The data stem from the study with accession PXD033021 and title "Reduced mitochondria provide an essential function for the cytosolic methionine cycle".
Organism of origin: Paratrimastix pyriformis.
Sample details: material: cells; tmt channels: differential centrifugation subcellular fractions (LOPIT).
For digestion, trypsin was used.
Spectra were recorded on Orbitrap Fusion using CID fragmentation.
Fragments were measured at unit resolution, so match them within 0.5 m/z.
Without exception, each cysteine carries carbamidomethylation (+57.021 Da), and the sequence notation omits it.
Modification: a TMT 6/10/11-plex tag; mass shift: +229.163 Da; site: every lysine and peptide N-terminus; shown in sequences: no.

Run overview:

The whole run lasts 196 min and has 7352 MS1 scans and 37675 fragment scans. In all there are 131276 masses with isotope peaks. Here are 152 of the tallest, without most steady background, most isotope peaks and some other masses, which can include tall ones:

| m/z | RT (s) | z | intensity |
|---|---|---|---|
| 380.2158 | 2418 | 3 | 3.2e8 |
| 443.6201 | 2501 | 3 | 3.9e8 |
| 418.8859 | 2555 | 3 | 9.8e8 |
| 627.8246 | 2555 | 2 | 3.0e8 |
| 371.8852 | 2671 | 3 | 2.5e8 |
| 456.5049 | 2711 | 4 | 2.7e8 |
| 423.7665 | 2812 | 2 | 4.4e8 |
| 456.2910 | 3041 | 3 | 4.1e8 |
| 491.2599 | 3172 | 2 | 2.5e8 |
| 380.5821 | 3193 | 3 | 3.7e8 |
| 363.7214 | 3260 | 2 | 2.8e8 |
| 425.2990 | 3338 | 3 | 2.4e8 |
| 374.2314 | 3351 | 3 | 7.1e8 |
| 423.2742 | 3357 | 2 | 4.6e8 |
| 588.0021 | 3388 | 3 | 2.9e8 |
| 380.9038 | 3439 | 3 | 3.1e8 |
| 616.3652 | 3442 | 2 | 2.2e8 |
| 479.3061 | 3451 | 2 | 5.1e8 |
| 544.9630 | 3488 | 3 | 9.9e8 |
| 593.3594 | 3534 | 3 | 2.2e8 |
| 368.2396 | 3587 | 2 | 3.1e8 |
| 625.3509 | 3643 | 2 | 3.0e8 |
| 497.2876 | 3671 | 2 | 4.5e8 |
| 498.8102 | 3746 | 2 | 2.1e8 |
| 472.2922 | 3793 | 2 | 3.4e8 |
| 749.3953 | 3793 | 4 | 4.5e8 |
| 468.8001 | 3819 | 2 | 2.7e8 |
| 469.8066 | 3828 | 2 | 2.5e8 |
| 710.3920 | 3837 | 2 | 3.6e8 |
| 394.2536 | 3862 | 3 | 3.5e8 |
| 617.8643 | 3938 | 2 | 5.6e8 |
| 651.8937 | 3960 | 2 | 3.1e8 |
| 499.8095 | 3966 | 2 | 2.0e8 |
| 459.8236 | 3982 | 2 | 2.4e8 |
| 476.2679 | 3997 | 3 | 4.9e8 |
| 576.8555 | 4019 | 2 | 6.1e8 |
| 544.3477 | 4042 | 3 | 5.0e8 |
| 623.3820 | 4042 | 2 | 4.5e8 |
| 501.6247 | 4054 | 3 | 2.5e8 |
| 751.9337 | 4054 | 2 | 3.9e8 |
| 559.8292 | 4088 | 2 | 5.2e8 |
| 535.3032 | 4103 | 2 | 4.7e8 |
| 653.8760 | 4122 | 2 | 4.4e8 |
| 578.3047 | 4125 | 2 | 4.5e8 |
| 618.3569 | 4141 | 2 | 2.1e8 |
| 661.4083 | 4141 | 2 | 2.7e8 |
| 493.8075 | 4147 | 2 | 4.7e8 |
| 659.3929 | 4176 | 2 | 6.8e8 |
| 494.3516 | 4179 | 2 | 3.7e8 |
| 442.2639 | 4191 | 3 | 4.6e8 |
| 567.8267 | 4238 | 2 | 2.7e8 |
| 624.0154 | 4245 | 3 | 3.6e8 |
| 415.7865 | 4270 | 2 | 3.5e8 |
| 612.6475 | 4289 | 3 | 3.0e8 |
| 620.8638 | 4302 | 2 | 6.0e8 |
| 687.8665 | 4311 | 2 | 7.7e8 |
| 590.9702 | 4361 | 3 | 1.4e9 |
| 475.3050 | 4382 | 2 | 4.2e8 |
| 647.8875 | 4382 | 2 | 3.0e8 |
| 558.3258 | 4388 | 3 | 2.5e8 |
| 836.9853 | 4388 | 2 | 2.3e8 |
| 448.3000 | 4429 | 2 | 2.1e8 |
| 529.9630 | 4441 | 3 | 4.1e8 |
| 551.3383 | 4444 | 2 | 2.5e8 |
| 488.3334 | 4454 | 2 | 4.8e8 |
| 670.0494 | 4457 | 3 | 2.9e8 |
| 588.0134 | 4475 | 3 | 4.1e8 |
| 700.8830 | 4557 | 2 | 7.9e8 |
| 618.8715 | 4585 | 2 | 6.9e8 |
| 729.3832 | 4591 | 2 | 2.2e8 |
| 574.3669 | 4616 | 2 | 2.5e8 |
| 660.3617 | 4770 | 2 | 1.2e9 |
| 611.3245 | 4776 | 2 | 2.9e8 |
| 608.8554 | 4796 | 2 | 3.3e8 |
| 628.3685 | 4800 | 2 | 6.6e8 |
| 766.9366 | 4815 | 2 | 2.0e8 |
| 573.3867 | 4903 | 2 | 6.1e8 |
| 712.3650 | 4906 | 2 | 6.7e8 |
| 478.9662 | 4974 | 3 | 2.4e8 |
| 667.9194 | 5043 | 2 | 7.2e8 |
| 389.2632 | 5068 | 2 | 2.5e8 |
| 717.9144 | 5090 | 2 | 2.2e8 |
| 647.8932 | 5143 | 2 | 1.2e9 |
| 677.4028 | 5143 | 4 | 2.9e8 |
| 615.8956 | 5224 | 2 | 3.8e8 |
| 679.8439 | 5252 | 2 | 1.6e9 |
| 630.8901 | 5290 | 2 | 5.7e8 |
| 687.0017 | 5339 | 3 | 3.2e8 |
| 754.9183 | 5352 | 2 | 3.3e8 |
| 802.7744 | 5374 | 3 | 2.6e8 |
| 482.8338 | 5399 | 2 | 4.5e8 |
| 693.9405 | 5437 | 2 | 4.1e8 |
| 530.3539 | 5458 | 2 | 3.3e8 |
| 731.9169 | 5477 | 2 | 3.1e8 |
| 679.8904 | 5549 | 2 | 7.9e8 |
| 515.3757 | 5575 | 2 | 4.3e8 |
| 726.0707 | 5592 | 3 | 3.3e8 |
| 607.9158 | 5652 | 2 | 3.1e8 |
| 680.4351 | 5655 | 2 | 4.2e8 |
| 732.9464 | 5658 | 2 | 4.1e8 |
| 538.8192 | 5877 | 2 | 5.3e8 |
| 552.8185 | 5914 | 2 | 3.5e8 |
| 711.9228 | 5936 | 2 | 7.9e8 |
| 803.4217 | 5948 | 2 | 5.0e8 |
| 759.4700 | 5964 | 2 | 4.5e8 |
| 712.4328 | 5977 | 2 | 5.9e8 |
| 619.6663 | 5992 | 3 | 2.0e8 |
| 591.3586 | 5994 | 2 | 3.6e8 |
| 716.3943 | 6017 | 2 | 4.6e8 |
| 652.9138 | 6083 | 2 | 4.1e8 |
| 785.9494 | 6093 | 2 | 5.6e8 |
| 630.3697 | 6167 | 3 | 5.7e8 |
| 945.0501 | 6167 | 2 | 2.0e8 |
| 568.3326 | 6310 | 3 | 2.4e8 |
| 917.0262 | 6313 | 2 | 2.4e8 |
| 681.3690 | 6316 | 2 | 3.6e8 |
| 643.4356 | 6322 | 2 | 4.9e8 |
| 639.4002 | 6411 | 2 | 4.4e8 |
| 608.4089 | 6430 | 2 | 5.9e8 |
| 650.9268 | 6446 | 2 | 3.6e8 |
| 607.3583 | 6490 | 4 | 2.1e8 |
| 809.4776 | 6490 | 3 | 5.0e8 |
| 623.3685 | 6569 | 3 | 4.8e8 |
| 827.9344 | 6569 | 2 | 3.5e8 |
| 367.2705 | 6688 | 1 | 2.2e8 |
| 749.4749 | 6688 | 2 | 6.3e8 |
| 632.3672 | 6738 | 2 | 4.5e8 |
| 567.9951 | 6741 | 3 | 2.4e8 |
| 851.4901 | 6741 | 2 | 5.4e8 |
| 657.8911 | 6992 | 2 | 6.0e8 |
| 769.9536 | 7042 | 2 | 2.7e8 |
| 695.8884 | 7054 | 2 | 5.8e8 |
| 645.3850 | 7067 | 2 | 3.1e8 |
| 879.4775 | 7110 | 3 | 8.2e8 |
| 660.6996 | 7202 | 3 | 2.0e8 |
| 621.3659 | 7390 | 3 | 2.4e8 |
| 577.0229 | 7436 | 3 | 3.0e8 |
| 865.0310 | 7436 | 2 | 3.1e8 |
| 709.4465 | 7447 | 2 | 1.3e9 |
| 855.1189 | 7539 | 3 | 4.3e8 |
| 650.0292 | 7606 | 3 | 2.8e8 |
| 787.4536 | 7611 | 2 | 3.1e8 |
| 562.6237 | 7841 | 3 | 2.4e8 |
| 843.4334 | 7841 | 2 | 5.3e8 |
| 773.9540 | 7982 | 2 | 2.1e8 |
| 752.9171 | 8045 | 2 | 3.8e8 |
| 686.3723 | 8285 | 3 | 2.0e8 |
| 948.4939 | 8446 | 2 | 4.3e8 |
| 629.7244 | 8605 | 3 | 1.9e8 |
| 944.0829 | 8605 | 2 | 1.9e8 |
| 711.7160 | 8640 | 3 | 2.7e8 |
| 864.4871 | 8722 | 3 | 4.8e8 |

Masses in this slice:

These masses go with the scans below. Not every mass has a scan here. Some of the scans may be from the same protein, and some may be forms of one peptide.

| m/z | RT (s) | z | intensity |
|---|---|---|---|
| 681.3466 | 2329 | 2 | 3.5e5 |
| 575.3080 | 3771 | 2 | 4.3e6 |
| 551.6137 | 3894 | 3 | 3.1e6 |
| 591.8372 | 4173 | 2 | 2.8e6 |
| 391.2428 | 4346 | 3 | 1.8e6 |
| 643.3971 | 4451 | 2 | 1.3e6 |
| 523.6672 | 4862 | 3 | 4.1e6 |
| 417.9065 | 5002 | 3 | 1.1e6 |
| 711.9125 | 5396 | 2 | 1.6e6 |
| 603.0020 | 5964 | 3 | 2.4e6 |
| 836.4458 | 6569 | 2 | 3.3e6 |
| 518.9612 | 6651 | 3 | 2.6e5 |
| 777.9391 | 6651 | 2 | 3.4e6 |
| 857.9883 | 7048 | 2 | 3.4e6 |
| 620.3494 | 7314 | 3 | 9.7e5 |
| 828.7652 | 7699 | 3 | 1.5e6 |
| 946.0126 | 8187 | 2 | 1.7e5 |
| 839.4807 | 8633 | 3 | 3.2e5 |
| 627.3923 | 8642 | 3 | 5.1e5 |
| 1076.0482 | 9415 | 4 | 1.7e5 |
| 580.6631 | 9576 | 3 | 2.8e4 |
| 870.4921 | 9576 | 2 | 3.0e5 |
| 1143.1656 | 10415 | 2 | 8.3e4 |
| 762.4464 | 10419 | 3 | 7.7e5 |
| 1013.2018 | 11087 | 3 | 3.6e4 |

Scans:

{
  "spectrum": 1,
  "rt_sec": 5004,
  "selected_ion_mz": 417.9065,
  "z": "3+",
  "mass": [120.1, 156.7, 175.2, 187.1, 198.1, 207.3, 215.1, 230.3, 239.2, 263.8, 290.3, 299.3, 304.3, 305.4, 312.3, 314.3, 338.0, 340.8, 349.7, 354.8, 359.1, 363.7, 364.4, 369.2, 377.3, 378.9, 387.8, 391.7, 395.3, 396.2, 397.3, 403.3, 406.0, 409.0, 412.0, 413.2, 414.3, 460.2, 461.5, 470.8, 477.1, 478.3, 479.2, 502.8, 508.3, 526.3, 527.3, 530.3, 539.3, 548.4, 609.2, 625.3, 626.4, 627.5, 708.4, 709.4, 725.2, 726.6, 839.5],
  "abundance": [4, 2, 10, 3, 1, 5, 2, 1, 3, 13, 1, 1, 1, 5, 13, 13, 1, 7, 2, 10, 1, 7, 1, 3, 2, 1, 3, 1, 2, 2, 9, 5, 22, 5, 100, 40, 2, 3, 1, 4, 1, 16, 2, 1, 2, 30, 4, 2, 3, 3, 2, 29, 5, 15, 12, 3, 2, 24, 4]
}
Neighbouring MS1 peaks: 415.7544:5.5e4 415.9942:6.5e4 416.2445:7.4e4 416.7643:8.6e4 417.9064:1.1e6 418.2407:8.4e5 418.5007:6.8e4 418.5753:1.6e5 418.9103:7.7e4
Proposed peptide: FTFTLTHR
Reliability: 0.99
Alternative assignments: none
Peaks accounted for:
- p-18^3+, 412.0
- y4, 526.3
- b3, 625.3
- b4, 726.6
- b2, 478.3
- y5, 627.5
- y5^2+, 314.3
- y4^2+, 263.8
- y2, 312.3
- b4-18, 708.4
- y1, 175.2
- b4-18^2+, 354.8
- b4^2+, 363.7
- y3^2+, 207.3
- b3 M+1, 626.4
- imm. F, 120.1
- b6^2+, 470.8
- y4 M+1, 527.3
- b5, 839.5
- b7^2+, 539.3
- b4-18 M+1, 709.4
- y6^2+, 387.8
- y3-17, 396.2
- y2^2+, 156.7
- b1, 377.3
- b2 M+1, 479.2

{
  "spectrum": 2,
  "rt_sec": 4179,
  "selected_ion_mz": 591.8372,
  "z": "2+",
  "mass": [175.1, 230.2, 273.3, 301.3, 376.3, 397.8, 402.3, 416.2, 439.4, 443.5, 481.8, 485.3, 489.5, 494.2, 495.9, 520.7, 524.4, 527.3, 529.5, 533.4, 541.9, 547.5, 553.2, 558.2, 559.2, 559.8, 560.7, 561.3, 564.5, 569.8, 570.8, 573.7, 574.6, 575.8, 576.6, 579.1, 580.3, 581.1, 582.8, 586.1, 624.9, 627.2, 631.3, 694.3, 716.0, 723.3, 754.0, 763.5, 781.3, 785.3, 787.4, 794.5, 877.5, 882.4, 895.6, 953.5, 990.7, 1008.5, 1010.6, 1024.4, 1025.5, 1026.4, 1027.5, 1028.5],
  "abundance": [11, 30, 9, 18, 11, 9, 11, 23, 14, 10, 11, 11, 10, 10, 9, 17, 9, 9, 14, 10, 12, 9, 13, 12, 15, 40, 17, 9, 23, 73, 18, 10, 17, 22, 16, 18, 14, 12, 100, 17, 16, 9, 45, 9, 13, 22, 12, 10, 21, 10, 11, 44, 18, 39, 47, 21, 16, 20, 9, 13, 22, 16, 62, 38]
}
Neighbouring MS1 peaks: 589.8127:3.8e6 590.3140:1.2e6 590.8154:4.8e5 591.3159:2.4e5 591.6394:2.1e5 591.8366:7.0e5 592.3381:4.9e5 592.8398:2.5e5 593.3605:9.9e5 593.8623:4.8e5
Proposed peptide: ATSSFATLR
Reliability: 0.99
Alternative assignments: none
Peaks accounted for:
- p-18^2+, 582.8
- b7, 895.6
- b6, 794.5
- y8, 882.4
- b5, 723.3
- y7, 781.3
- b8, 1008.5
- b1, 301.3
- b4-18, 558.2
- b2, 402.3
- y1, 175.1
- a1, 273.3
- y6, 694.3

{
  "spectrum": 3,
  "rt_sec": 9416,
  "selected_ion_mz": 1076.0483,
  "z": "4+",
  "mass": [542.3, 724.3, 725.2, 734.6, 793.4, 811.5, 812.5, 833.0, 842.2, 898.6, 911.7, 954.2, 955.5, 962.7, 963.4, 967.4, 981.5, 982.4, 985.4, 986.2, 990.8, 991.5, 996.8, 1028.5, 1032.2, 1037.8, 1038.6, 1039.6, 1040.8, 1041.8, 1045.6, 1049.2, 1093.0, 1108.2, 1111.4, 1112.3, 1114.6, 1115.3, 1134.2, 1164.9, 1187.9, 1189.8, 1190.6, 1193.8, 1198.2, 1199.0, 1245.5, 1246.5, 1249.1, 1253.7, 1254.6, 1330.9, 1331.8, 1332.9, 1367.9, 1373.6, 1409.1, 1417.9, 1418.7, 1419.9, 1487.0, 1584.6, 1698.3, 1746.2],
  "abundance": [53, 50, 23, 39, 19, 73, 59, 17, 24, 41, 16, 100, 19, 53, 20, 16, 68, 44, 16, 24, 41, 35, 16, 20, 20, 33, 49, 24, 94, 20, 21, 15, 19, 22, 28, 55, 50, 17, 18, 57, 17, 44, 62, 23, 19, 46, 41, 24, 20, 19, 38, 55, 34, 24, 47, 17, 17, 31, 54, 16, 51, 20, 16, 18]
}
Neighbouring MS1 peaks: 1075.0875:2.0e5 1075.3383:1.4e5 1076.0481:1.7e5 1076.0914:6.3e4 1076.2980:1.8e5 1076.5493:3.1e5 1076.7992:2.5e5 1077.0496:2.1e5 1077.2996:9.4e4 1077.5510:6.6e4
Proposed peptide: AGLAPATPPLLVHTNLQGVFPAPWCMDHVAADFECLR
Reliability: 0.99
Alternative assignments: none
Peaks accounted for:
- b19^2+, 1040.8
- b7, 811.5
- y8, 981.5
- b12, 1330.9
- b4, 542.3
- b17^2+, 962.7
- y5, 724.3
- b20^2+, 1114.6
- y20^2+, 1189.8
- y8 M+1, 982.4
- b16^2+, 898.6
- b13^2+, 734.6
- b18^2+ or y25^3+, 991.5
- b12 M+1, 1331.8
- y24^2+, 1417.9
- y18^2+, 1111.4
- b15^2+, 842.2
- y5 M+1, 725.2
- y8-18, 963.4
- b22^2+ or y31^3+, 1198.2
- y21^2+, 1253.7
- b7-18 or y20^3+, 793.4
- y30^2+, 1746.2

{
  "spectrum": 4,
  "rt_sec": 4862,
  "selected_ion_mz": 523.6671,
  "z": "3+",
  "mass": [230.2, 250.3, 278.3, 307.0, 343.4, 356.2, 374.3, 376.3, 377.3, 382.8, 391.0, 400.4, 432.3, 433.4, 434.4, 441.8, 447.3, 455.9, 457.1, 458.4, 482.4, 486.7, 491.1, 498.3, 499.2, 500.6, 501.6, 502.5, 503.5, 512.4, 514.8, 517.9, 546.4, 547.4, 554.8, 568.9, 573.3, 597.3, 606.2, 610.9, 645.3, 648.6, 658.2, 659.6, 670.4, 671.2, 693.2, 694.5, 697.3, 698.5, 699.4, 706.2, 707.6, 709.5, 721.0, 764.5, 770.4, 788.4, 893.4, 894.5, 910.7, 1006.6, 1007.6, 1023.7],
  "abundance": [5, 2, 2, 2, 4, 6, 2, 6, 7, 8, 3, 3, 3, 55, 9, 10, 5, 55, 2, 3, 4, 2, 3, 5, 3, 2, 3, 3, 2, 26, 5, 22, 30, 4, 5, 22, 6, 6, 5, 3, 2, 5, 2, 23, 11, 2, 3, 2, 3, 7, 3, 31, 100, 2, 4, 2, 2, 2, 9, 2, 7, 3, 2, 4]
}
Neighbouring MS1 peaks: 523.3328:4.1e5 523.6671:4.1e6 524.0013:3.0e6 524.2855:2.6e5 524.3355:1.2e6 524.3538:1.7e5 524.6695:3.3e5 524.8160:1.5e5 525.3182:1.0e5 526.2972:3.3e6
Proposed peptide: LRPNAELLGK
Reliability: 0.99
Alternative assignments: none
Peaks accounted for:
- y2, 433.4
- b6^2+, 455.9
- y3, 546.4
- b7^2+, 512.4
- y4, 659.6
- b8^2+, 568.9
- p-18^3+, 517.9
- y2 M+1, 434.4
- b6, 910.7
- y1, 376.3
- b7, 1023.7
- y3 M+1, 547.4
- b1, 343.4
- b2-17, 482.4

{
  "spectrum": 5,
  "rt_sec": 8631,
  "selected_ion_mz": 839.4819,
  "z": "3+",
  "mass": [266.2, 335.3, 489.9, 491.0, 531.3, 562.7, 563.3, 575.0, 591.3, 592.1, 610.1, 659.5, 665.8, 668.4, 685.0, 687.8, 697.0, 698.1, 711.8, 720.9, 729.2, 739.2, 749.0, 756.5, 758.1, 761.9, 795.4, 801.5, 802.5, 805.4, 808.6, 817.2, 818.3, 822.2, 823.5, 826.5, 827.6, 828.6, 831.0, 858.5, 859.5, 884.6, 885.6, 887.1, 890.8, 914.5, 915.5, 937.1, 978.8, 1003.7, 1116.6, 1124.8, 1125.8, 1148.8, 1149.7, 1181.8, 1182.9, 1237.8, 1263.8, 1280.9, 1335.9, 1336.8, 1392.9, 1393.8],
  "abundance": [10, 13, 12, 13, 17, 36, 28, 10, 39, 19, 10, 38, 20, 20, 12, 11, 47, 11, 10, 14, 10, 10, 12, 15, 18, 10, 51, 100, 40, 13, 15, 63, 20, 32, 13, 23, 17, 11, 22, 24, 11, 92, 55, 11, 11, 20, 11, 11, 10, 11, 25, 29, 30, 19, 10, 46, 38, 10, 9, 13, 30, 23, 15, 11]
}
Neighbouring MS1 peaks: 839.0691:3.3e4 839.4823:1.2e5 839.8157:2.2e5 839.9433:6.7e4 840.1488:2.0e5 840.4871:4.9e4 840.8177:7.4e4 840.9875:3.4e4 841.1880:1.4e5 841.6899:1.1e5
Proposed peptide: VVGVGDQPPASVGPILPLTDSIR
Reliability: 0.90
Alternative assignments: none
Peaks accounted for:
- y7, 801.5
- b7, 884.6
- y16^2+, 817.2
- b7 M+1, 885.6
- b13^2+, 697.0
- y11, 1181.8
- y7 M+1, 802.5
- y5 or y11^2+, 591.3
- b12-18^2+, 659.5
- y11 M+1, 1182.9
- b12, 1335.9
- y10, 1124.8
- b16^2+, 858.5
- b12 M+1, 1336.8
- b12^2+, 668.4
- y8, 914.5
- b13, 1392.9
- b6, 756.5
- y12, 1280.9
- b13 M+1, 1393.8
- y8 M+1, 915.5
- b11-18^2+, 610.1
- y12-17, 1263.8

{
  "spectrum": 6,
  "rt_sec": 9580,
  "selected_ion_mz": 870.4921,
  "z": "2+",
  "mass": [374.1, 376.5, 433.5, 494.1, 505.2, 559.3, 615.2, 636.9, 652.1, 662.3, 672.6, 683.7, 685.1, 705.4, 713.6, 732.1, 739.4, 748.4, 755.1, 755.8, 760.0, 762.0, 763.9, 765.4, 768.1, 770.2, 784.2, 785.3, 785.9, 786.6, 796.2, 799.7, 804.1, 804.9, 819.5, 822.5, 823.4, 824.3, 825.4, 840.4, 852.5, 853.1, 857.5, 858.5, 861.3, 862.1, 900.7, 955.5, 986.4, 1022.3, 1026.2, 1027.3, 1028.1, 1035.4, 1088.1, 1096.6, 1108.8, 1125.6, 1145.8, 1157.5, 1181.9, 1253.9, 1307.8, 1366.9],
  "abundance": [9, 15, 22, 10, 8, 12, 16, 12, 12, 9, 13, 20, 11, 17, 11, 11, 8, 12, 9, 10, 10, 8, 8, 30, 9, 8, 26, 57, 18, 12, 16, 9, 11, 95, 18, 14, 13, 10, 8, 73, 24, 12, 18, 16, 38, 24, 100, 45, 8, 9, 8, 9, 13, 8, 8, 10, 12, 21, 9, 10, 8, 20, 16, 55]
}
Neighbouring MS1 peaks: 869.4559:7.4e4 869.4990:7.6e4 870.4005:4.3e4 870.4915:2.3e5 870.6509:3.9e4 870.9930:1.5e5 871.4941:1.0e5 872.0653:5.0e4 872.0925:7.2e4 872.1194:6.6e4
Proposed peptide: TLDILDPQQINQL
Reliability: 0.99
Alternative assignments: none
Peaks accounted for:
- b6, 900.7
- y7, 840.4
- b5, 785.3
- b10, 1366.9
- y8, 955.5
- p-18^2+, 861.3
- b8, 1125.6
- b9, 1253.9
- y5, 615.2
- b4, 672.6
- b3, 559.3
- y3, 374.1
- y10, 1181.9

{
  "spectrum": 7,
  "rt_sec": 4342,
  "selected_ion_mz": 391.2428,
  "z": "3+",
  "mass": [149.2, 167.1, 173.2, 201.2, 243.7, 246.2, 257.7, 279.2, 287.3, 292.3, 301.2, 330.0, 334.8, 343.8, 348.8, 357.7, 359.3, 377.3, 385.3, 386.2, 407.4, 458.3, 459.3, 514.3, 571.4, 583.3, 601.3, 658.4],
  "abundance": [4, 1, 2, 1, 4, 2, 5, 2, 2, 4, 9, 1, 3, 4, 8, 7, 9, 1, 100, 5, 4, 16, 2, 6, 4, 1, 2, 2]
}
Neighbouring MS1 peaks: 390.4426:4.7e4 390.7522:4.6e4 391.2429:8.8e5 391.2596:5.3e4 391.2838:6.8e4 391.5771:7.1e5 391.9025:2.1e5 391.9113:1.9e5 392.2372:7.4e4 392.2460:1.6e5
Proposed peptide: FHSLVLAR
Reliability: 0.99
Alternative assignments: none
Peaks accounted for:
- p-18^3+, 385.3
- y4, 458.3
- b3^2+, 301.2
- y3, 359.3
- b4-18^2+, 348.8
- b4^2+, 357.7
- b2, 514.3
- b2^2+, 257.7
- y5, 571.4
- b5^2+, 407.4
- y6, 658.4
- b3, 601.3
- y4 M+1, 459.3
- b1, 377.3

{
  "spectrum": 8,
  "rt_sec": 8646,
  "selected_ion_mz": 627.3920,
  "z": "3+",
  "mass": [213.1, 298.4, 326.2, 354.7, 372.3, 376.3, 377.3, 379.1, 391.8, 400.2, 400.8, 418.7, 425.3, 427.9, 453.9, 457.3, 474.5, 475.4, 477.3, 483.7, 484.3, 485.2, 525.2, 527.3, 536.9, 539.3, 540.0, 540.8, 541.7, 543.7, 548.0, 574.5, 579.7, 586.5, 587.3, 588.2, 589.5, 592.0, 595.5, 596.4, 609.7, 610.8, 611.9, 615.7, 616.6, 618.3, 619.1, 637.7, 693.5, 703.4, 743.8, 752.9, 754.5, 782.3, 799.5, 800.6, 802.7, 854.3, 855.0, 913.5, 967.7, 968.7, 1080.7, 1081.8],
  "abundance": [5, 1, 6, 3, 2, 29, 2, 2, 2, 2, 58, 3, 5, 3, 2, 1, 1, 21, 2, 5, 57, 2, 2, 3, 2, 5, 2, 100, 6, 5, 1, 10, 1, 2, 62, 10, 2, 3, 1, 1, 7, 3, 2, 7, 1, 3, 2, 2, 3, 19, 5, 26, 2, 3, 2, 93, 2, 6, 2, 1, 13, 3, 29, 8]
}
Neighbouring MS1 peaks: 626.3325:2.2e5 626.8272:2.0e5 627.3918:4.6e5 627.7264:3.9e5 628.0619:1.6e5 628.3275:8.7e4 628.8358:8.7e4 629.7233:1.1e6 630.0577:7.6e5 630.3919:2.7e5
Proposed peptide: QGPLTQLIPDLVK
Reliability: 0.99
Alternative assignments: none
Peaks accounted for:
- b8^2+, 540.8
- y5, 800.6
- y5^2+, 400.8
- a3 or b7^2+, 484.3
- b8, 1080.7
- y1, 376.3
- b12^2+, 752.9
- y2, 475.4
- y4, 703.4
- b7, 967.7
- b8 M+1, 1081.8
- b6, 854.3
- b6^2+, 427.9
- b7 M+1, 968.7
- y1 M+1, 377.3

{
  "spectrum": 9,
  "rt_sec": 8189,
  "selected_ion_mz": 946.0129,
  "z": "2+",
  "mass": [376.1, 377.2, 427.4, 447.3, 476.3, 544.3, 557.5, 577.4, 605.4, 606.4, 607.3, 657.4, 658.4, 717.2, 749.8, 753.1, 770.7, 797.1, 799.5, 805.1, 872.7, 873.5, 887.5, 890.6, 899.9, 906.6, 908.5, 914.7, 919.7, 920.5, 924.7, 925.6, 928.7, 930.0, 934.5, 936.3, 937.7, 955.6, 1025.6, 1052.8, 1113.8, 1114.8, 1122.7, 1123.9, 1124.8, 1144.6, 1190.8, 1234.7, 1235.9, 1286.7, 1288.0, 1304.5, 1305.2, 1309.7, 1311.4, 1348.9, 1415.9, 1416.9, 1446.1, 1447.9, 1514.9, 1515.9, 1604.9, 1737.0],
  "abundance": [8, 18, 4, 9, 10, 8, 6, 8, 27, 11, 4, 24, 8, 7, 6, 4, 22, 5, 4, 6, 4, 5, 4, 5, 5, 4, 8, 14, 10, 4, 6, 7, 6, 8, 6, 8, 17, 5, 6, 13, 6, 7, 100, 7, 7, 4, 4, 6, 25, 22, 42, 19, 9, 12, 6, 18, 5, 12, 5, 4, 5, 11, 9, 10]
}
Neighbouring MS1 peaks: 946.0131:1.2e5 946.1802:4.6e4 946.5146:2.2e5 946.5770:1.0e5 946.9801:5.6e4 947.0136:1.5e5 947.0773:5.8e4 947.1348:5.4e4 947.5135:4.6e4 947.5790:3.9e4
Proposed peptide: FVEPSFPAEGLAELR
Reliability: 0.65
Alternative assignments: none of these [0.35]
Peaks accounted for:
- b3, 605.4
- y12, 1286.7
- b1, 377.2
- b3 M+1, 606.4
- b2, 476.3
- y6, 658.4
- a3, 577.4
- a6, 908.5
- y14, 1514.9
- y13, 1415.9
- y9, 955.6

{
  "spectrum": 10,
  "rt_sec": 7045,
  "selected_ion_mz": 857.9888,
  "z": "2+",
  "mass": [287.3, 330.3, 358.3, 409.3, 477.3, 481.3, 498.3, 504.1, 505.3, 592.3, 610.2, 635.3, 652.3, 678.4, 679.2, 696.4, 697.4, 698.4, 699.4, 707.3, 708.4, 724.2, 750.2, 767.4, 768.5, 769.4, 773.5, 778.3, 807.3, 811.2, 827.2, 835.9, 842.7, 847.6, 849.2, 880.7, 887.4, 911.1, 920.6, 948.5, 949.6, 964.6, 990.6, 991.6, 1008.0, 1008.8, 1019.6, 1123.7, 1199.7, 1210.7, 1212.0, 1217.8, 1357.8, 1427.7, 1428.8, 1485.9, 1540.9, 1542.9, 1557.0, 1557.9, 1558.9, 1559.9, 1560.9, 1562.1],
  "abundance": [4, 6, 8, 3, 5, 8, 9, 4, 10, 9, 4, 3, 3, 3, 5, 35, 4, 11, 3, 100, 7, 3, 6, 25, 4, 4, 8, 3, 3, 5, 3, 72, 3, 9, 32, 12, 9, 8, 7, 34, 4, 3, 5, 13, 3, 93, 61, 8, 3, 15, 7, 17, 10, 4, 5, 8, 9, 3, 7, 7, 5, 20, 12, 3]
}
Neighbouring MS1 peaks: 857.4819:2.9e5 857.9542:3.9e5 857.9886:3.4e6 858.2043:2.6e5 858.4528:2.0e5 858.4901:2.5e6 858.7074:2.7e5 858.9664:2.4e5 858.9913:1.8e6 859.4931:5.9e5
Proposed peptide: GAFSDQLAPTPLLR
Reliability: 0.99
Alternative assignments: none
Peaks accounted for:
- b5, 707.3
- y9, 1008.8
- b8, 1019.6
- y6, 696.4
- b7, 948.5
- p-18^2+, 849.2
- y7, 767.4
- b10, 1217.8
- y11, 1210.7
- y9-17 or a8, 991.6
- y8, 880.7
- b3, 505.3
- y12, 1357.8
- y4, 498.3
- b13, 1540.9
- b4, 592.3
- y10, 1123.7
- b2, 358.3
- y4-17, 481.3
- b5 M+1, 708.4
- a7, 920.6
- a2, 330.3
- y13, 1428.8
- y9-18, 990.6
- a3, 477.3
- b1, 287.3
- b12, 1427.7
- b7 M+1, 949.6
- y6 M+1, 697.4
- y7 M+1, 768.5
- b10-18, 1199.7
- y6-18, 678.4

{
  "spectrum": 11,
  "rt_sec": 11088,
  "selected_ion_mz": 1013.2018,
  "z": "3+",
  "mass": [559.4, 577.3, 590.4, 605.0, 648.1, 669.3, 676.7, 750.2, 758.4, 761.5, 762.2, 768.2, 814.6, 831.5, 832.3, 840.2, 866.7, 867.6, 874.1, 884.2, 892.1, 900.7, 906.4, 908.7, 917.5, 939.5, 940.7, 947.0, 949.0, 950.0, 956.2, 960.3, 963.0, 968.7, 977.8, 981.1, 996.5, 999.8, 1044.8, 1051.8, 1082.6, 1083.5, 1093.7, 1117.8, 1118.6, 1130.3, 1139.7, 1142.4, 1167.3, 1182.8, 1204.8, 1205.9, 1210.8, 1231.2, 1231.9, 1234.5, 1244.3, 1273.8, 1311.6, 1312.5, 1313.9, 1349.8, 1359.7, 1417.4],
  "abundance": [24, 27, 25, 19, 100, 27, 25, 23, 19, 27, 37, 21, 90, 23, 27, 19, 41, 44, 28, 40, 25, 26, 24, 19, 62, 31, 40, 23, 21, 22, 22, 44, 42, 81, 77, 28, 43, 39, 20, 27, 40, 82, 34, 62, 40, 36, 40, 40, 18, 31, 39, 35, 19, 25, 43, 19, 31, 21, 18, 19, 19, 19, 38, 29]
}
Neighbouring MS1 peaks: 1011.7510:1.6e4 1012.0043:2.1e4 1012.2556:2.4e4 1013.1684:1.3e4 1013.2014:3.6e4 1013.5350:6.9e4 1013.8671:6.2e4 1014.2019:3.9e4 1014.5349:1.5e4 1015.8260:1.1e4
Proposed peptide: FVASQELLSPVQVVCNYLLASEEGR
Reliability: 0.90
Alternative assignments: none
Peaks accounted for:
- y6, 648.1
- b13^2+, 814.6
- y16^2+, 917.5
- b17^2+, 1082.6
- b9, 1204.8
- b9 M+1, 1205.9
- y5, 577.3
- y7, 761.5
- b20^2+, 1231.2
- b8^2+ or y5-18, 559.4
- y11, 1311.6

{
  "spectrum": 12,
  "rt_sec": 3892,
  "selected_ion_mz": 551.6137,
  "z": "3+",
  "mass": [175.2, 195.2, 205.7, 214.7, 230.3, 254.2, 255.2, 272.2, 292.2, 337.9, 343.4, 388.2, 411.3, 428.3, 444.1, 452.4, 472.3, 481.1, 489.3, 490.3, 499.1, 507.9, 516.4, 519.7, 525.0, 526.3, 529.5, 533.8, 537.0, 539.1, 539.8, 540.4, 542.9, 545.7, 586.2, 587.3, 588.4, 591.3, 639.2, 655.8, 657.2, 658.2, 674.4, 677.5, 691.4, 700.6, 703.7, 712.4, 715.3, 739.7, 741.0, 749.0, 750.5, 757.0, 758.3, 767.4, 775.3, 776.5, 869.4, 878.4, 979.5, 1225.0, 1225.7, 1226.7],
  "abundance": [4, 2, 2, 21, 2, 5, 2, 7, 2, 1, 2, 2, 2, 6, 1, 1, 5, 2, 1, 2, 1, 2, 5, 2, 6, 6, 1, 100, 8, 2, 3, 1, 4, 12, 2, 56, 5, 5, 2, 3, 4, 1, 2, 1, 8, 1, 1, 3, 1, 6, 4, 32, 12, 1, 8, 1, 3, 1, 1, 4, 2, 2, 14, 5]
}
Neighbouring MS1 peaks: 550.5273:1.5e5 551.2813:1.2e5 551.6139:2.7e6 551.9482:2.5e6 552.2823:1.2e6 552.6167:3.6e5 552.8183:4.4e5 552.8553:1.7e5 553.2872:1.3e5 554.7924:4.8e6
Proposed peptide: LEDYQTMDRPR
Reliability: 0.99
Alternative assignments: none
Peaks accounted for:
- y8^2+, 533.8
- b3, 587.3
- y3^2+, 214.7
- b8, 1225.7
- b4, 750.5
- p-18^3+, 545.7
- b9^2+, 691.4
- y6-17, 758.3
- y3, 428.3
- y4-17, 526.3
- b10^2+, 739.7
- b3 M+1, 588.4
- b2, 472.3
- b8 M+1, 1226.7
- y2-18, 254.2
- y9^2+, 591.3
- b5, 878.4
- y1, 175.2
- y6, 775.3
- y10^2+, 655.8
- y6^2+, 388.2
- y3-17, 411.3
- y6 M+1, 776.5

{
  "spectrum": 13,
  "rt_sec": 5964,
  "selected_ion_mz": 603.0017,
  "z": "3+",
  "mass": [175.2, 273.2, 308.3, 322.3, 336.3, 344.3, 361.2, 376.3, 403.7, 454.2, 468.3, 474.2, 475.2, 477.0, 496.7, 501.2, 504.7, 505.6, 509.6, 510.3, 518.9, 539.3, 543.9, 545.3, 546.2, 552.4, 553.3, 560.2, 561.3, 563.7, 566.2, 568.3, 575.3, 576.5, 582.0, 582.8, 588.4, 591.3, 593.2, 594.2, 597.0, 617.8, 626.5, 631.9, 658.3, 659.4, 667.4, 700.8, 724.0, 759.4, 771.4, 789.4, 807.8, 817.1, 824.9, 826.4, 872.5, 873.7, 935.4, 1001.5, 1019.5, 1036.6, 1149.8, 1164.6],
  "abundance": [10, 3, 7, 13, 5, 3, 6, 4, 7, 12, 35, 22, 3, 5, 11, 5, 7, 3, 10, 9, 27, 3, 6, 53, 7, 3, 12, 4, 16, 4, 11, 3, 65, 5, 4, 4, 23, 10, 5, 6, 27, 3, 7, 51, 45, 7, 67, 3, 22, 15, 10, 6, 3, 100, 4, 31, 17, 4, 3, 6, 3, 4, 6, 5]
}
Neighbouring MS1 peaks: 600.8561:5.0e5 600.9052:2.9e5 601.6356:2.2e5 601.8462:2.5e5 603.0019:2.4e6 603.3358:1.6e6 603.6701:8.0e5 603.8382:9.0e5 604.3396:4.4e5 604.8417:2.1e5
Proposed peptide: RQEYETLIALADR
Reliability: 0.99
Alternative assignments: none
Peaks accounted for:
- b12^2+, 817.1
- b9^2+, 667.4
- b7^2+, 575.3
- y5, 545.3
- b8^2+, 631.9
- y6, 658.3
- b5^2+, 468.3
- p-18^3+, 597.0
- b6^2+, 518.9
- y4, 474.2
- b10^2+, 724.0
- y8, 872.5
- b11^2+, 759.4
- b3^2+, 322.3
- b7-18^2+, 566.2
- y7, 771.4
- y1, 175.2
- b4^2+, 403.7
- y6 M+1, 659.4
- y5 M+1, 546.2
- y9, 1001.5
- b4-17, 789.4
- y3, 361.2
- y10, 1164.6
- y9^2+, 501.2
- b6, 1036.6
- y8 M+1, 873.7
- b6-17, 1019.5
- y4 M+1, 475.2
- b5, 935.4

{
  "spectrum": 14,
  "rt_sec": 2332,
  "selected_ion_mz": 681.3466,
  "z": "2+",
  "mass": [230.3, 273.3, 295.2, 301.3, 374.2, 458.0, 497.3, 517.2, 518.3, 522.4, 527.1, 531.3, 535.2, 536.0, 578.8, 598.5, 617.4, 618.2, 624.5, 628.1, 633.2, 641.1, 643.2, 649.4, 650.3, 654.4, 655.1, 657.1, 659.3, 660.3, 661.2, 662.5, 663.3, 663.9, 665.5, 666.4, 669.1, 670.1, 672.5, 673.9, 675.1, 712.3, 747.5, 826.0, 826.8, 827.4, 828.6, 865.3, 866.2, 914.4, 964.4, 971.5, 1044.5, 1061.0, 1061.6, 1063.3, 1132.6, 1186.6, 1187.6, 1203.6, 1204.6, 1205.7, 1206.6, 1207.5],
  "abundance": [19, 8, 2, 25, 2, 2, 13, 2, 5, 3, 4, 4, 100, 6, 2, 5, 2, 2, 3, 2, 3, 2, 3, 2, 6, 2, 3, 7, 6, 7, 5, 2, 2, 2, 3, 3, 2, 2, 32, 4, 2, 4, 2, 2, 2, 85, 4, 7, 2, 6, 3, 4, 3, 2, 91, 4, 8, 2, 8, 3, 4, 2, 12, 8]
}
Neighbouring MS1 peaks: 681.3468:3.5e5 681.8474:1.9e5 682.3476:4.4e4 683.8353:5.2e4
Proposed peptide: APVTNDSGSER
Reliability: 0.99
Alternative assignments: none
Peaks accounted for:
- y5, 535.2
- y10, 1061.6
- b6, 827.4
- p-18^2+, 672.5
- b1, 301.3
- b3, 497.3
- b10, 1187.6
- a1, 273.3
- y8, 865.3
- y6, 650.3
- b7, 914.4
- y5-17, 518.3
- b5, 712.3
- b6 M+1, 828.6
- b8, 971.5
- y10^2+, 531.3
- y10-17, 1044.5
- y9, 964.4
- y6-17, 633.2
- y8 M+1, 866.2

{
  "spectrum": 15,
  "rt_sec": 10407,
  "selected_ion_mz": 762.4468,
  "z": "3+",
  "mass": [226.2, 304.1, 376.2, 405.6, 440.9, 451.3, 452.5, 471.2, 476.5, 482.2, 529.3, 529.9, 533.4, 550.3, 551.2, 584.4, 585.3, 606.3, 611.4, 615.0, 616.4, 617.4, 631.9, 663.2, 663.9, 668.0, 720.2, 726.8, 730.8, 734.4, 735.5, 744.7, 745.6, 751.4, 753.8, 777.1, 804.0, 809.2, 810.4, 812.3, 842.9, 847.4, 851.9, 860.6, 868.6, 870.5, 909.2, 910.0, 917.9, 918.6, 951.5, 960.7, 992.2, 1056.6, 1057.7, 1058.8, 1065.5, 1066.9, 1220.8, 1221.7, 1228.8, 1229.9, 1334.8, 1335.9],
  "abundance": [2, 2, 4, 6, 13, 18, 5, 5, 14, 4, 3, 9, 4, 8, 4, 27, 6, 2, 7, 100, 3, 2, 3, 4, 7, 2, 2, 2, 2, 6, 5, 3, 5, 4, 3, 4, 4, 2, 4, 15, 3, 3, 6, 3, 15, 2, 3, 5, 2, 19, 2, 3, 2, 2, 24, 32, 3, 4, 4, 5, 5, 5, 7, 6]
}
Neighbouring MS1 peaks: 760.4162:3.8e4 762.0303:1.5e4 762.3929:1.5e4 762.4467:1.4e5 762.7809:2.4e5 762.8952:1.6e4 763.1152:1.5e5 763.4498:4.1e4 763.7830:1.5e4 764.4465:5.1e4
Proposed peptide: AAVLPQAANYPLLALVFER
Reliability: 0.99
Alternative assignments: none
Peaks accounted for:
- b10^2+, 615.0
- b4, 584.4
- y9, 1057.7
- y3, 451.3
- b15^2+, 868.6
- b14^2+, 812.3
- b8^2+, 476.5
- b7^2+, 440.9
- y4, 550.3
- y11, 1334.8
- y6, 734.4
- b4 M+1, 585.3
- y11 M+1, 1335.9
- y3 M+1, 452.5
- b3, 471.2
- b10, 1228.8
- y10, 1220.8
- b9, 1065.5
- y9^2+, 529.3
- y7, 847.4
- y8, 960.7
- b8, 951.5
- y11^2+, 668.0
- y2, 304.1

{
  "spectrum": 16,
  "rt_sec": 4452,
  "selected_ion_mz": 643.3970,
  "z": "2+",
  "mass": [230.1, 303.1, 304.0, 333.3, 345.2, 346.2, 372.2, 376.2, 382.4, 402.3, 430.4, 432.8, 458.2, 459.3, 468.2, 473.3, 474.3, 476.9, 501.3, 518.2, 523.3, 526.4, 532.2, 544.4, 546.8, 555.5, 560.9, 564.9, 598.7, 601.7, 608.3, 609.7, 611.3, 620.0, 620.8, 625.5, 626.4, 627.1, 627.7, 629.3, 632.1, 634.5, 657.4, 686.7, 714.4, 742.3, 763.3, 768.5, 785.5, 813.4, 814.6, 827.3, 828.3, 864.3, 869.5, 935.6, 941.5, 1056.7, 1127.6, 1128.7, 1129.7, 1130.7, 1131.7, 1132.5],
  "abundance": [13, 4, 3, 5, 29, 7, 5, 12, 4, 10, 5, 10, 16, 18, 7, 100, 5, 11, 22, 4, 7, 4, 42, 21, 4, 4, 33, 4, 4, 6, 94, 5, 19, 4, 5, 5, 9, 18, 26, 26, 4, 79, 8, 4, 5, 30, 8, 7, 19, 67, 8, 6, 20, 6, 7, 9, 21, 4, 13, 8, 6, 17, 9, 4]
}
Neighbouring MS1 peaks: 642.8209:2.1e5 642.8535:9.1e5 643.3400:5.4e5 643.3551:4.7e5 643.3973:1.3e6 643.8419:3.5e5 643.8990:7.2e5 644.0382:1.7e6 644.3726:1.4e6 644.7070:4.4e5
Proposed peptide: DGVQLAPK
Reliability: 0.99
Alternative assignments: none
Peaks accounted for:
- y2 or a3, 473.3
- p-18^2+, 634.5
- b6, 813.4
- b5, 742.3
- b1, 345.2
- b4, 629.3
- b3, 501.3
- y7, 941.5
- y3, 544.4
- b4-18, 611.3
- y5, 785.5
- y1, 376.2
- b2, 402.3
- b6 M+1, 814.6
- y4, 657.4
- y5-17, 768.5
- a5, 714.4

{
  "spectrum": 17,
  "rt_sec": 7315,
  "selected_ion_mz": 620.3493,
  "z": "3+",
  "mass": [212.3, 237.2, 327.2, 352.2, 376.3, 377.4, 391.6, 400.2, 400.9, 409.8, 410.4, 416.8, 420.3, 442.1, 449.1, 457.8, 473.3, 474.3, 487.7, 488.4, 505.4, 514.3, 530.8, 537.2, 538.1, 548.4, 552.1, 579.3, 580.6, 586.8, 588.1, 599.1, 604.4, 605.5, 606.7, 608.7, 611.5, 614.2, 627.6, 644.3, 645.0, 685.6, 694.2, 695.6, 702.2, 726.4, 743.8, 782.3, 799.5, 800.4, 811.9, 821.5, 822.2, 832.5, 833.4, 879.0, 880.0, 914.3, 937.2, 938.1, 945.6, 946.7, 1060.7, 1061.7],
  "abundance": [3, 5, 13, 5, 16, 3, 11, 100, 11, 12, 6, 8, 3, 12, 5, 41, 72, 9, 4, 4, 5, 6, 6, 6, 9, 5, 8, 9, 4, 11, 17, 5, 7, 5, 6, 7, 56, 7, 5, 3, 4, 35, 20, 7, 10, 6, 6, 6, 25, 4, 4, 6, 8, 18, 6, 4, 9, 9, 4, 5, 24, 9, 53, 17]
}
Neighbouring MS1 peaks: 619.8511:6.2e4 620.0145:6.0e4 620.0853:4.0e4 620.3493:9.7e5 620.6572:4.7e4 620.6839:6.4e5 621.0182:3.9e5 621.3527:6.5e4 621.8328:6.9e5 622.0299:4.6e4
Proposed peptide: LLTEDLIFPGPCVR
Reliability: 0.50
Alternative assignments: none of these [0.50]
Peaks accounted for:
- y8^2+, 473.3
- b6^2+, 457.8
- y6, 685.6
- y8, 945.6
- y7, 832.5
- b8^2+ or y5, 588.1
- y12^2+, 702.2
- b6, 914.3
- y8 M+1, 946.7
- y7^2+, 416.8
- y7 M+1, 833.4

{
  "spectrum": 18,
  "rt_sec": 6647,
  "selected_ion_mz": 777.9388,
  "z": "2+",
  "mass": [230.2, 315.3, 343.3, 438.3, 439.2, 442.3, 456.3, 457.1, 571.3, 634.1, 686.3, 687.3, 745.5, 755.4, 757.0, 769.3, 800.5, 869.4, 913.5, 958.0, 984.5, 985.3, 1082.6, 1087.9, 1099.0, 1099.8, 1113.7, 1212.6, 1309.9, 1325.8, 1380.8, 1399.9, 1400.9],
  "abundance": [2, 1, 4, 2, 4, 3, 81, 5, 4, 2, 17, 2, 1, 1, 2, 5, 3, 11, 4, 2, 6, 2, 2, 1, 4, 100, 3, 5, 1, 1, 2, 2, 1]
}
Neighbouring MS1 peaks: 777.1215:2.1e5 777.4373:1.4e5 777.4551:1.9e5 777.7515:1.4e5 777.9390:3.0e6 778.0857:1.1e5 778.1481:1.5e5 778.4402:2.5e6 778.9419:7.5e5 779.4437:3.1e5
Proposed peptide: LVEDNLADPLAR
Reliability: 0.99
Alternative assignments: none
Peaks accounted for:
- b8, 1099.8
- y4, 456.3
- b4, 686.3
- y8, 869.4
- y4 M+1, 457.1
- y11, 1212.6
- y4-17, 439.2
- b1, 343.3
- b6, 913.5
- b5, 800.5
- y10, 1113.7
- b2, 442.3
- b8-17, 1082.6
- y4-18, 438.3
- b11, 1380.8
- b4 M+1, 687.3
- a1, 315.3

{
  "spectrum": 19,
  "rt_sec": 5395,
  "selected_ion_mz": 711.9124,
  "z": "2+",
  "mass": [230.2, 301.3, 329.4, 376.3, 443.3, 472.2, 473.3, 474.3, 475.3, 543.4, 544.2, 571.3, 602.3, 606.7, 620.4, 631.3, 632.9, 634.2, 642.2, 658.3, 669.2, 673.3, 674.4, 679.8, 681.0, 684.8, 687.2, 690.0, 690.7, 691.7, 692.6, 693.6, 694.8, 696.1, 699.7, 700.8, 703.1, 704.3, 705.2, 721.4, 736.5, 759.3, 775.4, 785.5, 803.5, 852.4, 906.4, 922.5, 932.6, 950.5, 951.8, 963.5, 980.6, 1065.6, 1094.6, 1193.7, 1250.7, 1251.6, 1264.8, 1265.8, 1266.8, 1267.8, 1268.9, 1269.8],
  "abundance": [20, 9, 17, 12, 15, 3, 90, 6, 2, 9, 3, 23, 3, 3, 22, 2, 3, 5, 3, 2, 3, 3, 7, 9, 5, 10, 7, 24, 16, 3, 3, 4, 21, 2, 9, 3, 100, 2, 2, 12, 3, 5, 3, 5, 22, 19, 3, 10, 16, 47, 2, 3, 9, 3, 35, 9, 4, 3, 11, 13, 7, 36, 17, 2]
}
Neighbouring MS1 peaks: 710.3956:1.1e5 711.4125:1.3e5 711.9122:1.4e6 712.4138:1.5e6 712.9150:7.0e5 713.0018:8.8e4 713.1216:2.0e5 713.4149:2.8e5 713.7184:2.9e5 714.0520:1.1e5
Proposed peptide: VNQMTFPK
Reliability: 0.99
Alternative assignments: none
Peaks accounted for:
- p-18^2+, 703.1
- y2, 473.3
- b6, 950.5
- y7, 1094.6
- b3, 571.3
- y3, 620.4
- b5, 803.5
- y5, 852.4
- b1, 329.4
- b6-18, 932.6
- b2, 443.3
- y4, 721.4
- y1, 376.3
- a6, 922.5
- a1, 301.3
- a3, 543.4
- y6, 980.6
- a4, 674.4
- y2 M+1, 474.3
- b5-18, 785.5
- a5, 775.4
- y6-17, 963.5
- y3-18, 602.3

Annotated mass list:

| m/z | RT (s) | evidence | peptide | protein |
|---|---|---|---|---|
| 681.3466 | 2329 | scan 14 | APVTNDSGSER | E3 ubiquitin-protein ligase (A0ABQ8UN07) |
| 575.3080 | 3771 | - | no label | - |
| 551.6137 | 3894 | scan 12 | LEDYQTMDRPR | E3 ubiquitin-protein ligase (A0ABQ8UN07) |
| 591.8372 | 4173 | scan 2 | ATSSFATLR | E3 ubiquitin-protein ligase (A0ABQ8UN07) |
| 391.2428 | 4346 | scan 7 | FHSLVLAR | E3 ubiquitin-protein ligase (A0ABQ8UN07) |
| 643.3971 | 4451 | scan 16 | DGVQLAPK | E3 ubiquitin-protein ligase (A0ABQ8UN07) |
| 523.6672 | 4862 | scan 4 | LRPNAELLGK | E3 ubiquitin-protein ligase (A0ABQ8UN07) |
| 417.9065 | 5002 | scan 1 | FTFTLTHR | E3 ubiquitin-protein ligase (A0ABQ8UN07) |
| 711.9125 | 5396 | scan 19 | VNQMTFPK | E3 ubiquitin-protein ligase (A0ABQ8UN07) |
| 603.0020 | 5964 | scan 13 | RQEYETLIALADR | E3 ubiquitin-protein ligase (A0ABQ8UN07) |
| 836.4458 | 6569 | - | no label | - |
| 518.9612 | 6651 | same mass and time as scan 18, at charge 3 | LVEDNLADPLAR | E3 ubiquitin-protein ligase (A0ABQ8UN07) |
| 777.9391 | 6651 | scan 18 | LVEDNLADPLAR | E3 ubiquitin-protein ligase (A0ABQ8UN07) |
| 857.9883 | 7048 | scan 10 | GAFSDQLAPTPLLR | E3 ubiquitin-protein ligase (A0ABQ8UN07) |
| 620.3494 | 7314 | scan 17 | LLTEDLIFPGPCVR (uncertain) | a variant or close relative of E3 ubiquitin-protein ligase (A0ABQ8UN07), if the peptide is right |
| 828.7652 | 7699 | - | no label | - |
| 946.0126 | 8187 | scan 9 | FVEPSFPAEGLAELR (uncertain) | a variant or close relative of E3 ubiquitin-protein ligase (A0ABQ8UN07), if the peptide is right |
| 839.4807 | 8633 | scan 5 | VVGVGDQPPASVGPILPLTDSIR | E3 ubiquitin-protein ligase (A0ABQ8UN07) |
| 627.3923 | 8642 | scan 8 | QGPLTQLIPDLVK | E3 ubiquitin-protein ligase (A0ABQ8UN07) |
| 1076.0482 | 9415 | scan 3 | AGLAPATPPLLVHTNLQGVFPAPWCMDHVAADFECLR | E3 ubiquitin-protein ligase (A0ABQ8UN07) |
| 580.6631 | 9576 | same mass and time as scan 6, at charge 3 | TLDILDPQQINQL | E3 ubiquitin-protein ligase (A0ABQ8UN07) |
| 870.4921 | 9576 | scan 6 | TLDILDPQQINQL | E3 ubiquitin-protein ligase (A0ABQ8UN07) |
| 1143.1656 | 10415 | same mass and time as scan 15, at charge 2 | AAVLPQAANYPLLALVFER | E3 ubiquitin-protein ligase (A0ABQ8UN07) |
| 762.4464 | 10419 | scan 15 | AAVLPQAANYPLLALVFER | E3 ubiquitin-protein ligase (A0ABQ8UN07) |
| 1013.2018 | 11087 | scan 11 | FVASQELLSPVQVVCNYLLASEEGR | a variant or close relative of E3 ubiquitin-protein ligase (A0ABQ8UN07) |

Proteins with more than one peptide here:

- Scans 1, 2, 3, 4, 5, 6, 7, 8, 10, 11, 12, 13, 14, 15, 16, 18 and 19: 17 peptides of E3 ubiquitin-protein ligase (PAPYR_3188, A0ABQ8UN07) or of its close relatives. Scans 9 and 17 may belong here too.